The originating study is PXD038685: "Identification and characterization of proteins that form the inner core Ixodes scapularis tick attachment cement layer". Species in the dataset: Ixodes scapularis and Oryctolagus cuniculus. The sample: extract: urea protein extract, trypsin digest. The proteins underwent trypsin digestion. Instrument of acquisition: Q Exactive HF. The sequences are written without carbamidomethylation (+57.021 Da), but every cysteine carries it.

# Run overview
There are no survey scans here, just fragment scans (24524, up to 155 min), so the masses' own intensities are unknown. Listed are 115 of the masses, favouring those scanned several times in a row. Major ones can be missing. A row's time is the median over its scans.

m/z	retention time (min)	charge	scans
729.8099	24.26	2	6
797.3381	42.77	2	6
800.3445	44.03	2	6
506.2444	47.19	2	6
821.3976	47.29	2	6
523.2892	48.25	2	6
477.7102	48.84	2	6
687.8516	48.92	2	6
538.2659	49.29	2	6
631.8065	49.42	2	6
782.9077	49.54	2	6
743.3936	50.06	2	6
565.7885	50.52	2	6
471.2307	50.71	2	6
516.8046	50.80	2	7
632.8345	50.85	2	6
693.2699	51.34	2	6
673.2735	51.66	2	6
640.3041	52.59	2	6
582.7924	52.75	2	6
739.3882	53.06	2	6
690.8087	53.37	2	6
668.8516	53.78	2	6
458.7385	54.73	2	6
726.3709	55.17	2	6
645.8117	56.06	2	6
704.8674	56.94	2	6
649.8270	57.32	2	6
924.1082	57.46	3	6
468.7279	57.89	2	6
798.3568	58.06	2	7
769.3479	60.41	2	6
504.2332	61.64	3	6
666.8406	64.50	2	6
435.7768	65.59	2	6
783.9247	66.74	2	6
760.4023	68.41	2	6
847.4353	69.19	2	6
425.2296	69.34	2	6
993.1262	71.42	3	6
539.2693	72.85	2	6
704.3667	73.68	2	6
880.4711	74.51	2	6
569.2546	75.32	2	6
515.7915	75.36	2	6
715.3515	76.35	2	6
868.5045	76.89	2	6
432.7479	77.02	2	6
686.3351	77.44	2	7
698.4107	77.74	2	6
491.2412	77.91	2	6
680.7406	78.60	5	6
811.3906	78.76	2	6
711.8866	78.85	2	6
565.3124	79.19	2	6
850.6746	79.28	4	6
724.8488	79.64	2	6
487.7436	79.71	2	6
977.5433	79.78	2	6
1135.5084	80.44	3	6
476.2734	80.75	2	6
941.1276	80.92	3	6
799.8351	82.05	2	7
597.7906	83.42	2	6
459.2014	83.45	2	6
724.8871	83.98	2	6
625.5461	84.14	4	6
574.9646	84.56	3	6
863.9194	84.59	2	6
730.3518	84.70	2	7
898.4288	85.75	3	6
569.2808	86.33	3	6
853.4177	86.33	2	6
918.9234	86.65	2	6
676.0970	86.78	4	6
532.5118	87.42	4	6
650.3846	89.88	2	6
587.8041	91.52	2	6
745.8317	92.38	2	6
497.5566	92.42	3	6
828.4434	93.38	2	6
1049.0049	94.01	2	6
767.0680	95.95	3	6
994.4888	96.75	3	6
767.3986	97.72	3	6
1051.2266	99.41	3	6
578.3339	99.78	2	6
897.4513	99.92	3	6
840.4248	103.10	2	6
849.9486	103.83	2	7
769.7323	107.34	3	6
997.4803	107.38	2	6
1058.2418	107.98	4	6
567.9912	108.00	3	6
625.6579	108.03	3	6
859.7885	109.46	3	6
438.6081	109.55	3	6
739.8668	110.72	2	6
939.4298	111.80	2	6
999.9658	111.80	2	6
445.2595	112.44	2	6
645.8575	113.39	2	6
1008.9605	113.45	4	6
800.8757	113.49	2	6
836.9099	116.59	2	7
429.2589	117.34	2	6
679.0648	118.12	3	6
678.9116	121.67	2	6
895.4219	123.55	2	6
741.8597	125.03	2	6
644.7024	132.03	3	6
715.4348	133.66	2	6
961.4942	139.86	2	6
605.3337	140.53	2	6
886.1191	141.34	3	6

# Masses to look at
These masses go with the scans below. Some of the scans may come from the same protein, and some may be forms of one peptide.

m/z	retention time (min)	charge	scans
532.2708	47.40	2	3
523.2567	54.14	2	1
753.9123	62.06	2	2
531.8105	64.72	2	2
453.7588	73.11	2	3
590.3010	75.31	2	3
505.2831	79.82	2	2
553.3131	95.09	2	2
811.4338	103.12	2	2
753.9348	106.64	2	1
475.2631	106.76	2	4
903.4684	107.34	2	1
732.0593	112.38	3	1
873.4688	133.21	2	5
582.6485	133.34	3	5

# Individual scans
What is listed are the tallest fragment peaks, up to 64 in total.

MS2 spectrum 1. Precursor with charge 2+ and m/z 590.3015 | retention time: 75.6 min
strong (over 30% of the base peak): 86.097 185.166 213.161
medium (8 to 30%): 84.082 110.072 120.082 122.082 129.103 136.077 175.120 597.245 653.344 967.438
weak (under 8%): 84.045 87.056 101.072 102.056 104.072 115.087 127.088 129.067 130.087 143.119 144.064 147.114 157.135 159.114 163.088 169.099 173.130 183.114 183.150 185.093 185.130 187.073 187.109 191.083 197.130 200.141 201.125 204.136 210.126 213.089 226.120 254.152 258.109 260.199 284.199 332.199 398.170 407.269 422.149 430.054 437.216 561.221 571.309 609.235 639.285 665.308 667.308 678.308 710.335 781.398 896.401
Top candidate: IVAGEICFDR (99%)
Source protein: Vitellogenin domain-containing protein (IscW_ISCW004526, B7PH02)
Assignments: 175.120 (y_1) | 437.216 (y_3) | 597.245 (y_4) | 710.335 (y_5) | 896.401 (y_7) | 967.438 (y_8) | 213.161 (b_2) | 284.199 (b_3) | 185.166 (a_2) | 101.072 (AG-CO internal) | 129.067 (AG internal) | 187.073 (GE internal) | 258.109 (AGE internal) | 84.045 (Imm-E-H2O) | 86.097 (Imm-L/I) | 102.056 (Imm-E) | 120.082 (Imm-F)

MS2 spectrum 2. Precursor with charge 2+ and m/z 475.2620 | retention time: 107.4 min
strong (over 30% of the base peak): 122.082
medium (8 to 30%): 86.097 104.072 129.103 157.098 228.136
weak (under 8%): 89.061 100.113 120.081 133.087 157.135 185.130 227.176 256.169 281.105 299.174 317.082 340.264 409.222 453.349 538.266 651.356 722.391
Top candidate: [Carbamyl]-LAAIESFR (85%)
Source protein: Vitellogenin domain-containing protein (IscW_ISCW004526, B7PH02)
Assignments: 409.222 (y_3) | 538.266 (y_4) | 651.356 (y_5) | 722.391 (y_6) | 157.098 (b_1) | 228.136 (b_2) | 299.174 (b_3) | 129.103 (a_1) | 256.169 (AAI internal) | 86.097 (Imm-L/I) | 120.081 (Imm-F)

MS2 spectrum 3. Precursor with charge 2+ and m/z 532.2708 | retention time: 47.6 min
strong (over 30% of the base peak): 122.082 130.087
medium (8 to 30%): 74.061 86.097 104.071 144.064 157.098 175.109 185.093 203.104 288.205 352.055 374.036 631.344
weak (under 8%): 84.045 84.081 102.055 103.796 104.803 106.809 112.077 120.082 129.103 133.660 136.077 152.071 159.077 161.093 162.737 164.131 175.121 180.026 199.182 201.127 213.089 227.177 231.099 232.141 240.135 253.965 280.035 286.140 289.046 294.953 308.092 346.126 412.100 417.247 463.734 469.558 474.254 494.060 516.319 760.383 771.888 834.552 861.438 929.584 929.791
Top candidate: TTTEDVEIR (99%)
Source protein: Vitellogenin domain-containing protein (IscW_ISCW004526, B7PH02)
Assignments: 175.121 (y_1) | 288.205 (y_2) | 417.247 (y_3) | 516.319 (y_4) | 631.344 (y_5) | 760.383 (y_6) | 861.438 (y_7) | 203.104 (b_2) | 185.093 (b_2-H2O) | 286.140 (b_3-H2O) | 74.061 (a_1) | 175.109 (a_2) | 346.126 (TED internal) | 84.045 (Imm-E-H2O) | 86.097 (Imm-L/I) | 102.055 (Imm-E)

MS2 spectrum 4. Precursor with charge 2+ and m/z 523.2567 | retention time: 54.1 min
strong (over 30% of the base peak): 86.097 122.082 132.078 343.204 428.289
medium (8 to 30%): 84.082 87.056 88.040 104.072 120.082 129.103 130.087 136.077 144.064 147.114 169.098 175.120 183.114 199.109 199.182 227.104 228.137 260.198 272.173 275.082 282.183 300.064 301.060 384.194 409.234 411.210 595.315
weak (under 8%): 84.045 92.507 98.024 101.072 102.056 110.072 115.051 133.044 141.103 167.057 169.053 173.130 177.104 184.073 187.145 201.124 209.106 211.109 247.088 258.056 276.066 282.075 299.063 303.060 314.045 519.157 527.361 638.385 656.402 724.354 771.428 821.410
Top candidate: NCDEVPAIK (99%)
Source protein: Vitellogenin domain-containing protein (IscW_ISCW004526, B7PH02)
Assignments: 147.114 (y_1) | 260.198 (y_2) | 428.289 (y_4) | 527.361 (y_5) | 656.402 (y_6) | 771.428 (y_7) | 275.082 (b_2) | 519.157 (b_4) | 129.103 (y_1-H2O) | 130.087 (y_1-NH3) | 638.385 (y_6-H2O) | 258.056 (b_2-NH3) | 87.056 (a_1) | 247.088 (a_2) | 282.183 (PAI internal) | 84.045 (Imm-E-H2O) | 84.082 (Imm-K-NH3) | 86.097 (Imm-L/I) | 88.040 (Imm-D) | 102.056 (Imm-E) | 133.044 (Imm-C(cam))

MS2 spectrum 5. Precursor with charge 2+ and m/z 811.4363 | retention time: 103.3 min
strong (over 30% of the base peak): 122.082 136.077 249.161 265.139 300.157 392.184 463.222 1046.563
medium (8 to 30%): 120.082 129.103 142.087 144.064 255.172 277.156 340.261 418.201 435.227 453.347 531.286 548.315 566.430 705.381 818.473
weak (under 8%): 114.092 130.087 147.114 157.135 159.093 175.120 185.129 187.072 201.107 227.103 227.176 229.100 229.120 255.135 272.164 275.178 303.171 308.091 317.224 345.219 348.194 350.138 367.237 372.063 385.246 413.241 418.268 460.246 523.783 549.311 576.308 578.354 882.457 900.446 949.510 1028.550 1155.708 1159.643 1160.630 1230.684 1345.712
Top candidate: YLDALPMIGTEASLK (99%)
Source protein: Vitellogenin domain-containing protein (IscW_ISCW004526, B7PH02)
Assignments: 147.114 (y_1) | 418.268 (y_4) | 705.381 (y_7) | 818.473 (y_8) | 949.510 (y_9) | 1046.563 (y_10) | 523.783 (y_10(2+)) | 1159.643 (y_11) | 1230.684 (y_12) | 1345.712 (y_13) | 277.156 (b_2) | 392.184 (b_3) | 463.222 (b_4) | 576.308 (b_5) | 129.103 (y_1-H2O) | 130.087 (y_1-NH3) | 1028.550 (y_10-H2O) | 249.161 (a_2) | 435.227 (a_4) | 548.315 (a_5) | 157.135 (AL-CO internal) | 185.129 (AL internal) | 187.072 (DA internal) | 201.107 (PM-CO internal) | 229.100 (PM internal) | 229.120 (LD internal) | 272.164 (IGT internal) | 300.157 (LDA internal) | 413.241 (LDAL internal) | 136.077 (Imm-Y)

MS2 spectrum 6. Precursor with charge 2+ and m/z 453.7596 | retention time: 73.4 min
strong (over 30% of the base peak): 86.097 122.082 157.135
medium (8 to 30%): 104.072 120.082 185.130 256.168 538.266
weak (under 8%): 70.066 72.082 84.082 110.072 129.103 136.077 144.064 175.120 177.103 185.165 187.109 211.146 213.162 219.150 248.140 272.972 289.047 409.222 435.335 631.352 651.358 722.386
Compared with scan 2, this peptide measures about 43.00 Da lighter. Shared peaks include that scan's y_3, y_4, y_5 and y_6. Shifted by that mass: scan 2's b_2 to 185.130, b_3 to 256.168.
Top candidate: LAAIESFR (99%)
Source protein: Vitellogenin domain-containing protein (IscW_ISCW004526, B7PH02)
Assignments: 175.120 (y_1) | 409.222 (y_3) | 538.266 (y_4) | 651.358 (y_5) | 722.386 (y_6) | 185.130 (b_2) | 256.168 (b_3) | 157.135 (a_2) | 86.097 (Imm-L/I) | 120.082 (Imm-F)

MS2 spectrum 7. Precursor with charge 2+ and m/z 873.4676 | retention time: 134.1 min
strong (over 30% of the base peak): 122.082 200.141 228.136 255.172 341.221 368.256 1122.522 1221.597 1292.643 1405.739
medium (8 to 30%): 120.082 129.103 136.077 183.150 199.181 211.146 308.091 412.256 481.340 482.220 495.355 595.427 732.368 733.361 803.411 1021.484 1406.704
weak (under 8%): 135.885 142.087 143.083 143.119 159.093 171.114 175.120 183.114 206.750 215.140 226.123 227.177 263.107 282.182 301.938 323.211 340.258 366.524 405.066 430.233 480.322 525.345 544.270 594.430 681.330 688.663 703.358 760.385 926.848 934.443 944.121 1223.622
Top candidate: NLILAVTSMAHIFCR (99%)
Source protein: Vitellogenin domain-containing protein (IscW_ISCW004526, B7PH02)
Assignments: 175.120 (y_1) | 482.220 (y_3) | 732.368 (y_5) | 803.411 (y_6) | 934.443 (y_7) | 1021.484 (y_8) | 1122.522 (y_9) | 1221.597 (y_10) | 1292.643 (y_11) | 1405.739 (y_12) | 703.358 (y_12(2+)) | 228.136 (b_2) | 341.221 (b_3) | 525.345 (b_5) | 323.211 (b_3-H2O) | 200.141 (a_2) | 143.119 (AV-CO internal) | 171.114 (AV internal) | 199.181 (LI-CO internal) | 227.177 (LI internal) | 120.082 (Imm-F)

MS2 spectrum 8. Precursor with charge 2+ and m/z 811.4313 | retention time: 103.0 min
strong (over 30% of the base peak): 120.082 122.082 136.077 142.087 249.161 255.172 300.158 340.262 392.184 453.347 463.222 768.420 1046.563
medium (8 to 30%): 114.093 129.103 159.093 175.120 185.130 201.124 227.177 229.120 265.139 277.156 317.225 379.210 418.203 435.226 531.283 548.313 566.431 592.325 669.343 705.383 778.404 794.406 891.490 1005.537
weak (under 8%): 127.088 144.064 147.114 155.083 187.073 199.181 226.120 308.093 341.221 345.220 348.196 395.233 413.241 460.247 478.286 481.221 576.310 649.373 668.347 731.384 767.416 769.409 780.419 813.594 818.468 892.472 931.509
The same precursor as scan 5 and at about the same time. Shared peaks include scan 5's b_2, b_3, b_4, b_5, y_1, y_7, y_8 and y_10.
Top candidate: YLDALPMIGTEASLK (99%)
Source protein: Vitellogenin domain-containing protein (IscW_ISCW004526, B7PH02)
Assignments: 147.114 (y_1) | 705.383 (y_7) | 818.468 (y_8) | 1046.563 (y_10) | 277.156 (b_2) | 392.184 (b_3) | 463.222 (b_4) | 576.310 (b_5) | 129.103 (y_1-H2O) | 249.161 (a_2) | 435.226 (a_4) | 548.313 (a_5) | 300.158 (LDA internal) | 413.241 (LDAL internal) | 136.077 (Imm-Y)

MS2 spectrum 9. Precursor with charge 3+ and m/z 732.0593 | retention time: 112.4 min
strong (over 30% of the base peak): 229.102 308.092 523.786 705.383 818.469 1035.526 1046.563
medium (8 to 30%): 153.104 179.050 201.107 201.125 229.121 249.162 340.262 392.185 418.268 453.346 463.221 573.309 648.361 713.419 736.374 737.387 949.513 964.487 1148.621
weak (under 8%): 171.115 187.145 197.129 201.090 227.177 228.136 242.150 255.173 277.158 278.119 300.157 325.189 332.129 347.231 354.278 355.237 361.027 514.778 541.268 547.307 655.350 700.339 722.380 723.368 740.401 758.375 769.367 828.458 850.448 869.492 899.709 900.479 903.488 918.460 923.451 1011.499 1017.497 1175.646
Compared with scan 5, the neutral mass is about 572.30 Da heavier. Shared peaks include that scan's y_4, y_7, y_8, y_9, y_10 and y_10(2+). Moved by the same mass: scan 5's b_3 to 964.487 (b_8 here), b_4 to 1035.526 (b_9 here), b_5 to 1148.621 (b_10 here).
Top candidate: KMEALYLDALPMIGTEASLK (99%)
Source protein: Vitellogenin domain-containing protein (IscW_ISCW004526, B7PH02)
Assignments: 347.231 (y_3) | 418.268 (y_4) | 547.307 (y_5) | 648.361 (y_6) | 705.383 (y_7) | 818.469 (y_8) | 949.513 (y_9) | 1046.563 (y_10) | 523.786 (y_10(2+)) | 903.488 (y_17(2+)) | 573.309 (b_5) | 736.374 (b_6) | 964.487 (b_8) | 1035.526 (b_9) | 1148.621 (b_10) | 201.125 (y_4-NH3(2+)) | 514.778 (y_10-H2O(2+)) | 171.115 (IG internal) | 201.090 (EA internal) | 201.107 (PM-CO internal) | 229.102 (PM internal) | 229.121 (LD internal) | 249.162 (LY-CO internal) | 277.158 (LY internal) | 300.157 (LDA internal) | 332.129 (MEA internal) | 392.185 (YLD internal) | 463.221 (YLDA internal)

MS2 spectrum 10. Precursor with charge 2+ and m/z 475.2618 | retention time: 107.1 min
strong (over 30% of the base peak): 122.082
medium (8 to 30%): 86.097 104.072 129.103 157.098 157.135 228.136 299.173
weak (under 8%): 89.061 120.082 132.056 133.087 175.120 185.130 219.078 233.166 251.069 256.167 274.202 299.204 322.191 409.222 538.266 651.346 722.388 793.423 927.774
The same precursor as scan 2 and at about the same time. The peaks in common include that scan's b_1, b_2, b_3, y_3, y_4, y_5 and y_6.
Top candidate: [Carbamyl]-LAAIESFR (85%)
Source protein: Vitellogenin domain-containing protein (IscW_ISCW004526, B7PH02)
Assignments: 175.120 (y_1) | 322.191 (y_2) | 409.222 (y_3) | 538.266 (y_4) | 651.346 (y_5) | 722.388 (y_6) | 793.423 (y_7) | 157.098 (b_1) | 228.136 (b_2) | 299.173 (b_3) | 129.103 (a_1) | 157.135 (AI-CO internal) | 185.130 (AI internal) | 256.167 (AAI internal) | 86.097 (Imm-L/I) | 120.082 (Imm-F)

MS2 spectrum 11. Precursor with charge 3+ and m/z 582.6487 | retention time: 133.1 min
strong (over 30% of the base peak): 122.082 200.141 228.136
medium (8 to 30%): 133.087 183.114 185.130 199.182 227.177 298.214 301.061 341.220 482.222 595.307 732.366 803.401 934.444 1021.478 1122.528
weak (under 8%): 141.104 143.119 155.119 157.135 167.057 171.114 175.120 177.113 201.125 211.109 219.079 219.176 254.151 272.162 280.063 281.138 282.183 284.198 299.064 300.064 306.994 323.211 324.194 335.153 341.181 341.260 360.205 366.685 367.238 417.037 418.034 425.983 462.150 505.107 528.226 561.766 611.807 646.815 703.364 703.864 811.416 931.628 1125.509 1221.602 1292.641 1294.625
Same neutral mass as scan 7, at another charge. Recurring here: scan 7's y_5, y_6, y_7, y_8, y_9, y_10, y_11 and y_12(2+).
Top candidate: NLILAVTSMAHIFCR (99%)
Source protein: Vitellogenin domain-containing protein (IscW_ISCW004526, B7PH02)
Assignments: 175.120 (y_1) | 335.153 (y_2) | 482.222 (y_3) | 595.307 (y_4) | 732.366 (y_5) | 366.685 (y_5(2+)) | 803.401 (y_6) | 934.444 (y_7) | 1021.478 (y_8) | 1122.528 (y_9) | 561.766 (y_9(2+)) | 1221.602 (y_10) | 1292.641 (y_11) | 646.815 (y_11(2+)) | 703.364 (y_12(2+)) | 228.136 (b_2) | 341.220 (b_3) | 211.109 (b_2-NH3) | 323.211 (b_3-H2O) | 324.194 (b_3-NH3) | 200.141 (a_2) | 143.119 (AV-CO internal) | 157.135 (LA-CO internal) | 171.114 (AV internal) | 183.114 (VT-H2O internal) | 185.130 (LA internal) | 199.182 (LI-CO internal) | 201.125 (VT internal) | 227.177 (LI internal) | 254.151 (AVT-H2O internal) | 272.162 (AVT internal) | 284.198 (LAV internal) | 298.214 (ILA internal) | 703.864 (y_12(2+) M+1)

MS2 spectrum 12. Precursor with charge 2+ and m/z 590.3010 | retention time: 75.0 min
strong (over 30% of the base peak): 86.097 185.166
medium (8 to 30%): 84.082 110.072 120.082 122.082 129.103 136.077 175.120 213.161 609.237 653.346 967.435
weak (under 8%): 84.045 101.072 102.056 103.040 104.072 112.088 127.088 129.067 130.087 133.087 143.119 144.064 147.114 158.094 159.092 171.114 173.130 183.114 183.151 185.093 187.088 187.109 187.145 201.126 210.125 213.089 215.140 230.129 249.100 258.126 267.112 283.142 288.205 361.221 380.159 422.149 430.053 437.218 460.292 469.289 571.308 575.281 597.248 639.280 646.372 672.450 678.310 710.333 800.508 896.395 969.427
The same precursor as scan 1. The peaks in common include that scan's b_2, y_1, y_3, y_4, y_5, y_7 and y_8.
Top candidate: IVAGEICFDR (99%)
Source protein: Vitellogenin domain-containing protein (IscW_ISCW004526, B7PH02)
Assignments: 175.120 (y_1) | 437.218 (y_3) | 597.248 (y_4) | 710.333 (y_5) | 896.395 (y_7) | 967.435 (y_8) | 213.161 (b_2) | 158.094 (y_1-NH3) | 185.166 (a_2) | 101.072 (AG-CO internal) | 129.067 (AG internal) | 143.119 (VA-CO internal) | 171.114 (VA internal) | 84.045 (Imm-E-H2O) | 86.097 (Imm-L/I) | 102.056 (Imm-E) | 112.088 (Imm-R-NH3) | 120.082 (Imm-F)

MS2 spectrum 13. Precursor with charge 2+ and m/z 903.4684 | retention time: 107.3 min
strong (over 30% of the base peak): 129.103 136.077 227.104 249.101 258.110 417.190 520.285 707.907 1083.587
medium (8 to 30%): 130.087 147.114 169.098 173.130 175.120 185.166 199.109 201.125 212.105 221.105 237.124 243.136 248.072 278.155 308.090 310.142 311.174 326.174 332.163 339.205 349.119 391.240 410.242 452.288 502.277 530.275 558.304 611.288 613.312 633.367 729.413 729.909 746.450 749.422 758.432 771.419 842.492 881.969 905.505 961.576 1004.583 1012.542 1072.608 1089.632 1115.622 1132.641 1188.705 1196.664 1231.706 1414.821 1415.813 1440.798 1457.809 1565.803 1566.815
Top candidate: SCTPEVQSK[Carbamyl]LLELMK (85%)
Source protein: Vitellogenin domain-containing protein (IscW_ISCW004526, B7PH02)
Assignments: 147.114 (y_1) | 278.155 (y_2) | 391.240 (y_3) | 520.285 (y_4) | 633.367 (y_5) | 746.450 (y_6) | 1004.583 (y_8) | 1132.641 (y_9) | 1231.706 (y_10) | 1457.809 (y_12) | 729.413 (y_12(2+)) | 248.072 (b_2) | 349.119 (b_3) | 129.103 (y_1-H2O) | 130.087 (y_1-NH3) | 502.277 (y_4-H2O) | 1115.622 (y_9-NH3) | 558.304 (y_9-NH3(2+)) | 1440.798 (y_12-NH3) | 771.419 (y_13-NH3(2+)) | 326.174 (PEV internal) | 729.909 (y_12(2+) M+1)

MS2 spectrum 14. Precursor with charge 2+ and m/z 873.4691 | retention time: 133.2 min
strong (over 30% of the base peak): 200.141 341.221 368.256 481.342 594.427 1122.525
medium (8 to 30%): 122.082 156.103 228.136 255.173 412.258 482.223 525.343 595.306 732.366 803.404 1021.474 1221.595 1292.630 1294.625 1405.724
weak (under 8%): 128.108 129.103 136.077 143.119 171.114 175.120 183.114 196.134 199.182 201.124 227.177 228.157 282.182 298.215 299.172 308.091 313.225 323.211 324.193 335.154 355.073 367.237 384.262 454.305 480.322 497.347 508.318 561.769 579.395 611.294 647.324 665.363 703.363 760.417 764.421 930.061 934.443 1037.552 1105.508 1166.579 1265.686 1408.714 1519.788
Same neutral mass as scan 11, in a different charge state and at about the same time. Recurring here: that scan's y_6, y_7, y_8, y_9, y_9(2+), y_10, y_11 and y_12(2+).
Top candidate: NLILAVTSMAHIFCR (99%)
Source protein: Vitellogenin domain-containing protein (IscW_ISCW004526, B7PH02)
Assignments: 175.120 (y_1) | 335.154 (y_2) | 482.223 (y_3) | 595.306 (y_4) | 732.366 (y_5) | 803.404 (y_6) | 934.443 (y_7) | 1021.474 (y_8) | 1122.525 (y_9) | 561.769 (y_9(2+)) | 1221.595 (y_10) | 1292.630 (y_11) | 1405.724 (y_12) | 703.363 (y_12(2+)) | 228.136 (b_2) | 341.221 (b_3) | 454.305 (b_4) | 525.343 (b_5) | 1105.508 (y_9-NH3) | 323.211 (b_3-H2O) | 324.193 (b_3-NH3) | 508.318 (b_5-NH3) | 200.141 (a_2) | 313.225 (a_3) | 497.347 (a_5) | 143.119 (AV-CO internal) | 171.114 (AV internal) | 183.114 (VT-H2O internal) | 199.182 (LI-CO internal) | 201.124 (VT internal) | 227.177 (LI internal) | 298.215 (ILA internal)

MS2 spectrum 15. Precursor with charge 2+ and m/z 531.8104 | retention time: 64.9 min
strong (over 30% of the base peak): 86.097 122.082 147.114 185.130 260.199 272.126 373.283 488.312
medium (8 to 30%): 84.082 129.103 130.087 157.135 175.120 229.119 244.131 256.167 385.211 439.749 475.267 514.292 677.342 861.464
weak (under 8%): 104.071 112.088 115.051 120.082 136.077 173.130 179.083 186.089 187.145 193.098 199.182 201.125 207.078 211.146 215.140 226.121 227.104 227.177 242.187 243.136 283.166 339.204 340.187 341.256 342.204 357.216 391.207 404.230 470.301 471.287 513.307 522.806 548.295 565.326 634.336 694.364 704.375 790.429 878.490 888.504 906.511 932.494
Against scan 6, this peptide measures about 156.10 Da heavier. Recurring here: scan 6's b_2, b_3 and y_1. Moved by the same mass: scan 6's y_3 to 565.326 (y_4 here), y_4 to 694.364 (y_5 here), y_6 to 878.490 (y_7 here).
Top candidate: LAAIESFRR (99%)
Source protein: Vitellogenin domain-containing protein (IscW_ISCW004526, B7PH02)
Assignments: 175.120 (y_1) | 565.326 (y_4) | 283.166 (y_4(2+)) | 694.364 (y_5) | 404.230 (y_6(2+)) | 878.490 (y_7) | 439.749 (y_7(2+)) | 475.267 (y_8(2+)) | 185.130 (b_2) | 256.167 (b_3) | 888.504 (b_8) | 548.295 (y_4-NH3) | 677.342 (y_5-NH3) | 790.429 (y_6-NH3) | 861.464 (y_7-NH3) | 932.494 (y_8-NH3) | 157.135 (a_2) | 522.806 (prec-H2O(2+)) | 385.211 (AAIE internal) | 86.097 (Imm-L/I) | 112.088 (Imm-R-NH3) | 120.082 (Imm-F)

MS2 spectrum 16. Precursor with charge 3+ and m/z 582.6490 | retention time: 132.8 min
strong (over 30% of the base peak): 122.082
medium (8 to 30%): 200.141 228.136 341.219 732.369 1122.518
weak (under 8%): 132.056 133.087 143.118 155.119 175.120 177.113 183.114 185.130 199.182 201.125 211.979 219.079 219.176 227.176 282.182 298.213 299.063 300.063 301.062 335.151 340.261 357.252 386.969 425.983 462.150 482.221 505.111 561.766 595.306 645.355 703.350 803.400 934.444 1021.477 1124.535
The same precursor as scan 11 and at about the same time. Shared peaks include that scan's y_4, y_5, y_6, y_7, y_8, y_9, y_9(2+) and y_12(2+).
Top candidate: NLILAVTSMAHIFCR (99%)
Source protein: Vitellogenin domain-containing protein (IscW_ISCW004526, B7PH02)
Assignments: 175.120 (y_1) | 335.151 (y_2) | 482.221 (y_3) | 595.306 (y_4) | 732.369 (y_5) | 803.400 (y_6) | 934.444 (y_7) | 1021.477 (y_8) | 1122.518 (y_9) | 561.766 (y_9(2+)) | 703.350 (y_12(2+)) | 228.136 (b_2) | 341.219 (b_3) | 200.141 (a_2) | 298.213 (ILA internal) | 340.261 (LIL internal)

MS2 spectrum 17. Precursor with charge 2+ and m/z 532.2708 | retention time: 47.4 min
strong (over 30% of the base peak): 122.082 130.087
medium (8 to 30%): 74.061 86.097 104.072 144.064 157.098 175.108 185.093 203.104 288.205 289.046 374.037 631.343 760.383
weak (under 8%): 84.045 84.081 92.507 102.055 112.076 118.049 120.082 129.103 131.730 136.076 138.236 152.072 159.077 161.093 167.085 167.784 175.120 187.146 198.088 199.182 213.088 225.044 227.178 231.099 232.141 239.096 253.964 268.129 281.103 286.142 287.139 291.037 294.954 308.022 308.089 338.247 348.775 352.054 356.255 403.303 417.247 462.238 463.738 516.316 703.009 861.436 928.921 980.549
Same precursor as scan 3 and at about the same time. Shared peaks include scan 3's b_2, y_1, y_2, y_3, y_4, y_5, y_6 and y_7.
Top candidate: TTTEDVEIR (99%)
Source protein: Vitellogenin domain-containing protein (IscW_ISCW004526, B7PH02)
Assignments: 175.120 (y_1) | 288.205 (y_2) | 417.247 (y_3) | 516.316 (y_4) | 631.343 (y_5) | 760.383 (y_6) | 861.436 (y_7) | 203.104 (b_2) | 185.093 (b_2-H2O) | 286.142 (b_3-H2O) | 74.061 (a_1) | 175.108 (a_2) | 84.045 (Imm-E-H2O) | 86.097 (Imm-L/I) | 102.055 (Imm-E)

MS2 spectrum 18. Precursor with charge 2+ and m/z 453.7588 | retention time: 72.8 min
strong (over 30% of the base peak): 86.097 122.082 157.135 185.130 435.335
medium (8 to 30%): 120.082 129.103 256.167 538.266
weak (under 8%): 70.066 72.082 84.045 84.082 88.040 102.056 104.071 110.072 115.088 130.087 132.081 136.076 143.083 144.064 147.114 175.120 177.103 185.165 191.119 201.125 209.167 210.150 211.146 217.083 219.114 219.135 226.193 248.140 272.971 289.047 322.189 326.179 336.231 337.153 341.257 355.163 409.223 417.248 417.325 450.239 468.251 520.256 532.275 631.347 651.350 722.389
The same precursor as scan 6. The peaks in common include that scan's b_2, b_3, y_1, y_3, y_4, y_5 and y_6.
Top candidate: LAAIESFR (99%)
Source protein: Vitellogenin domain-containing protein (IscW_ISCW004526, B7PH02)
Assignments: 175.120 (y_1) | 322.189 (y_2) | 409.223 (y_3) | 538.266 (y_4) | 651.350 (y_5) | 326.179 (y_5(2+)) | 722.389 (y_6) | 185.130 (b_2) | 256.167 (b_3) | 520.256 (y_4-H2O) | 157.135 (a_2) | 115.088 (AA-CO internal) | 143.083 (AA internal) | 217.083 (ES internal) | 84.045 (Imm-E-H2O) | 86.097 (Imm-L/I) | 102.056 (Imm-E) | 120.082 (Imm-F)

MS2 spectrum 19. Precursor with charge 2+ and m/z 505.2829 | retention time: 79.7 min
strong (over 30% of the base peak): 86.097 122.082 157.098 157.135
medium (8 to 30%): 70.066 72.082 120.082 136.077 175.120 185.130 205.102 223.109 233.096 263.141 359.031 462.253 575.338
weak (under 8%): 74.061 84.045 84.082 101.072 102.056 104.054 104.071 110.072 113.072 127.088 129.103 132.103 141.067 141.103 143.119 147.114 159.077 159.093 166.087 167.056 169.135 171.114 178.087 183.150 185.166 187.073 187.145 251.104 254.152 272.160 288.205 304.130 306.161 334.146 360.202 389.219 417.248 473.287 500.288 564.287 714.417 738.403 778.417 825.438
Top candidate: IASYLGVMR (99%)
Source protein: Vitellogenin domain-containing protein (IscW_ISCW004526, B7PH02)
Assignments: 175.120 (y_1) | 306.161 (y_2) | 462.253 (y_4) | 575.338 (y_5) | 738.403 (y_6) | 825.438 (y_7) | 185.130 (b_2) | 272.160 (b_3) | 254.152 (b_3-H2O) | 157.135 (a_2) | 129.103 (GV-CO internal) | 141.067 (AS-H2O internal) | 143.119 (LG-CO internal) | 157.098 (GV internal) | 159.077 (AS internal) | 171.114 (LG internal) | 223.109 (SY-CO internal) | 251.104 (SY internal) | 72.082 (Imm-V) | 86.097 (Imm-L/I) | 104.054 (Imm-M) | 136.077 (Imm-Y)
Another precursor seems to contribute: TMTLM[Oxidation]EIR [z=2] - 233.096 (b_2) | 288.205 (y_2) | 334.146 (b_3) | 417.248 (y_3) | 564.287 (y_4) | 778.417 (y_6)

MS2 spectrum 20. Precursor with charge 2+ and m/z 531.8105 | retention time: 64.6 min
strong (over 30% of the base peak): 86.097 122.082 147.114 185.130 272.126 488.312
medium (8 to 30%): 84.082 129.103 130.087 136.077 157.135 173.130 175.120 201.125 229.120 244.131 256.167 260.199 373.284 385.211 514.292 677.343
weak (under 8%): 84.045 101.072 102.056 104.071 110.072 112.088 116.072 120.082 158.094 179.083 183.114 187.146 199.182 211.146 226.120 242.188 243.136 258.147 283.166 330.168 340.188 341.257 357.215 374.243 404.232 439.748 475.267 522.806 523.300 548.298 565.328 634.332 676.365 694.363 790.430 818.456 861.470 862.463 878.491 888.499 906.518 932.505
Same precursor as scan 15 and at about the same time. The peaks in common include that scan's y_1, y_4, y_4(2+), y_5, y_6(2+), y_7, y_7(2+) and y_8(2+).
Top candidate: LAAIESFRR (99%)
Source protein: Vitellogenin domain-containing protein (IscW_ISCW004526, B7PH02)
Assignments: 175.120 (y_1) | 565.328 (y_4) | 283.166 (y_4(2+)) | 694.363 (y_5) | 404.232 (y_6(2+)) | 878.491 (y_7) | 439.748 (y_7(2+)) | 475.267 (y_8(2+)) | 185.130 (b_2) | 256.167 (b_3) | 888.499 (b_8) | 158.094 (y_1-NH3) | 548.298 (y_4-NH3) | 677.343 (y_5-NH3) | 790.430 (y_6-NH3) | 861.470 (y_7-NH3) | 932.505 (y_8-NH3) | 157.135 (a_2) | 522.806 (prec-H2O(2+)) | 523.300 (prec-NH3(2+)) | 330.168 (IES internal) | 385.211 (AAIE internal) | 84.045 (Imm-E-H2O) | 86.097 (Imm-L/I) | 102.056 (Imm-E) | 112.088 (Imm-R-NH3) | 120.082 (Imm-F)

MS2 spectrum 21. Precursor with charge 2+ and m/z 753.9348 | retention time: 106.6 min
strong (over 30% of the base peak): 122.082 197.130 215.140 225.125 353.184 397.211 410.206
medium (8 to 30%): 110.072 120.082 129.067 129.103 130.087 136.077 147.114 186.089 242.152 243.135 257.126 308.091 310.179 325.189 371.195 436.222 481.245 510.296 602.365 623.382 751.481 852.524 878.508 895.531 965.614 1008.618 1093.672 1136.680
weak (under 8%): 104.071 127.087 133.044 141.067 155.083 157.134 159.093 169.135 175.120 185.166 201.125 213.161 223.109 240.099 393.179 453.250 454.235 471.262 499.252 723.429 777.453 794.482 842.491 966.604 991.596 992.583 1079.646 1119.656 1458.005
Top candidate: ELQGALTK[Carbamyl]ILSYK (90%)
Source protein: Vitellogenin domain-containing protein (IscW_ISCW004526, B7PH02)
Assignments: 147.114 (y_1) | 310.179 (y_2) | 397.211 (y_3) | 510.296 (y_4) | 623.382 (y_5) | 794.482 (y_6) | 895.531 (y_7) | 1008.618 (y_8) | 1079.646 (y_9) | 1136.680 (y_10) | 243.135 (b_2) | 371.195 (b_3) | 499.252 (b_5) | 129.103 (y_1-H2O) | 130.087 (y_1-NH3) | 777.453 (y_6-NH3) | 878.508 (y_7-NH3) | 991.596 (y_8-NH3) | 1119.656 (y_10-NH3) | 225.125 (b_2-H2O) | 353.184 (b_3-H2O) | 410.206 (b_4-H2O) | 481.245 (b_5-H2O) | 215.140 (a_2) | 471.262 (a_5) | 129.067 (GA internal) | 186.089 (QG internal) | 201.125 (LS internal) | 242.152 (LQ internal) | 257.126 (QGA internal) | 136.077 (Imm-Y)

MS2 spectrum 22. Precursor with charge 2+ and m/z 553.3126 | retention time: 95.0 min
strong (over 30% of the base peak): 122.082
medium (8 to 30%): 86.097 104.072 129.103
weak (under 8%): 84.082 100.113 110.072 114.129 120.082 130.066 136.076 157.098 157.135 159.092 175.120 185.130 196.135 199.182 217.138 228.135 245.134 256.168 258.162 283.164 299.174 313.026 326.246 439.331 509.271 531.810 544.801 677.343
Relative to scan 20, the neutral mass is about 43.00 Da heavier. The peaks in common include scan 20's y_1 and y_4(2+). Moved by the same mass: scan 20's b_2 to 228.135, b_3 to 299.174.
Top candidate: [Carbamyl]-LAAIESFRR (60%)
Source protein: Vitellogenin domain-containing protein (IscW_ISCW004526, B7PH02), if the peptide is right
Assignments: 175.120 (y_1) | 283.164 (y_4(2+)) | 157.098 (b_1) | 228.135 (b_2) | 299.174 (b_3) | 677.343 (y_5-NH3) | 129.103 (a_1) | 544.801 (prec-NH3(2+)) | 256.168 (AAI internal) | 86.097 (Imm-L/I) | 120.082 (Imm-F)

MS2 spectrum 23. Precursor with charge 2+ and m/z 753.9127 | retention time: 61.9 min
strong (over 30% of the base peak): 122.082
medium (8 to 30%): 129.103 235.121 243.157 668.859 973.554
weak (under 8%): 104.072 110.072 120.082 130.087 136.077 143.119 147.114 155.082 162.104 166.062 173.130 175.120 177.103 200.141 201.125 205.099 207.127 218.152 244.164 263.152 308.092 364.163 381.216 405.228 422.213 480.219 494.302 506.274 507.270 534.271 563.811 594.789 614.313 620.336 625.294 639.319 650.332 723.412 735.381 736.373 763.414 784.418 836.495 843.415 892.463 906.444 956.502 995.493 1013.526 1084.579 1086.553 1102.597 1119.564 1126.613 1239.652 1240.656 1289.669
Top candidate: GLPHEHLTQIYAK (99%)
Source protein: Vitellogenin domain-containing protein (IscW_ISCW004526, B7PH02)
Assignments: 147.114 (y_1) | 218.152 (y_2) | 381.216 (y_3) | 494.302 (y_4) | 723.412 (y_6) | 836.495 (y_7) | 973.554 (y_8) | 1102.597 (y_9) | 1239.652 (y_10) | 620.336 (y_10(2+)) | 668.859 (y_11(2+)) | 405.228 (b_4) | 534.271 (b_5) | 784.418 (b_7) | 1013.526 (b_9) | 507.270 (b_9(2+)) | 1126.613 (b_10) | 563.811 (b_10(2+)) | 1289.669 (b_11) | 129.103 (y_1-H2O) | 130.087 (y_1-NH3) | 200.141 (y_2-H2O) | 201.125 (y_2-NH3) | 1084.579 (y_9-H2O) | 143.119 (a_2) | 506.274 (a_5) | 364.163 (PHE internal) | 614.313 (PHEHL internal) | 110.072 (Imm-H) | 136.077 (Imm-Y) | 1240.656 (y_10 M+1)

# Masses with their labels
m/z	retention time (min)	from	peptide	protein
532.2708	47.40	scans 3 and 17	TTTEDVEIR	Vitellogenin domain-containing protein (B7PH02)
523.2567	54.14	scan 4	NCDEVPAIK	Vitellogenin domain-containing protein (B7PH02)
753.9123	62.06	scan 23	GLPHEHLTQIYAK	Vitellogenin domain-containing protein (B7PH02)
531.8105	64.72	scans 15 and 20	LAAIESFRR	Vitellogenin domain-containing protein (B7PH02)
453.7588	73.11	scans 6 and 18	LAAIESFR	Vitellogenin domain-containing protein (B7PH02)
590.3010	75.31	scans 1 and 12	IVAGEICFDR	Vitellogenin domain-containing protein (B7PH02)
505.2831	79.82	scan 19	IASYLGVMR	Vitellogenin domain-containing protein (B7PH02)
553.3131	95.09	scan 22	[Carbamyl]-LAAIESFRR (uncertain)	Vitellogenin domain-containing protein (B7PH02), if the peptide is right
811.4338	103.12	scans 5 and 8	YLDALPMIGTEASLK	Vitellogenin domain-containing protein (B7PH02)
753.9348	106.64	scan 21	ELQGALTK[Carbamyl]ILSYK	Vitellogenin domain-containing protein (B7PH02)
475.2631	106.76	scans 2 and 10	[Carbamyl]-LAAIESFR	Vitellogenin domain-containing protein (B7PH02)
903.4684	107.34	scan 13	SCTPEVQSK[Carbamyl]LLELMK	Vitellogenin domain-containing protein (B7PH02)
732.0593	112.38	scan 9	KMEALYLDALPMIGTEASLK	Vitellogenin domain-containing protein (B7PH02)
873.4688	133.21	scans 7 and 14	NLILAVTSMAHIFCR	Vitellogenin domain-containing protein (B7PH02)
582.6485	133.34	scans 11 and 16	NLILAVTSMAHIFCR	Vitellogenin domain-containing protein (B7PH02)

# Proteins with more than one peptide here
- Scans 1, 2, 3, 4, 5, 6, 7, 8, 9, 10, 11, 12, 13, 14, 15, 16, 17, 18, 19, 20, 21 and 23: 12 peptides of Vitellogenin domain-containing protein (IscW_ISCW004526, B7PH02). These scans cover residues 231-273, 321-335, 340-361 and 408-449 of its 788 residues. Scan 22 may belong here too.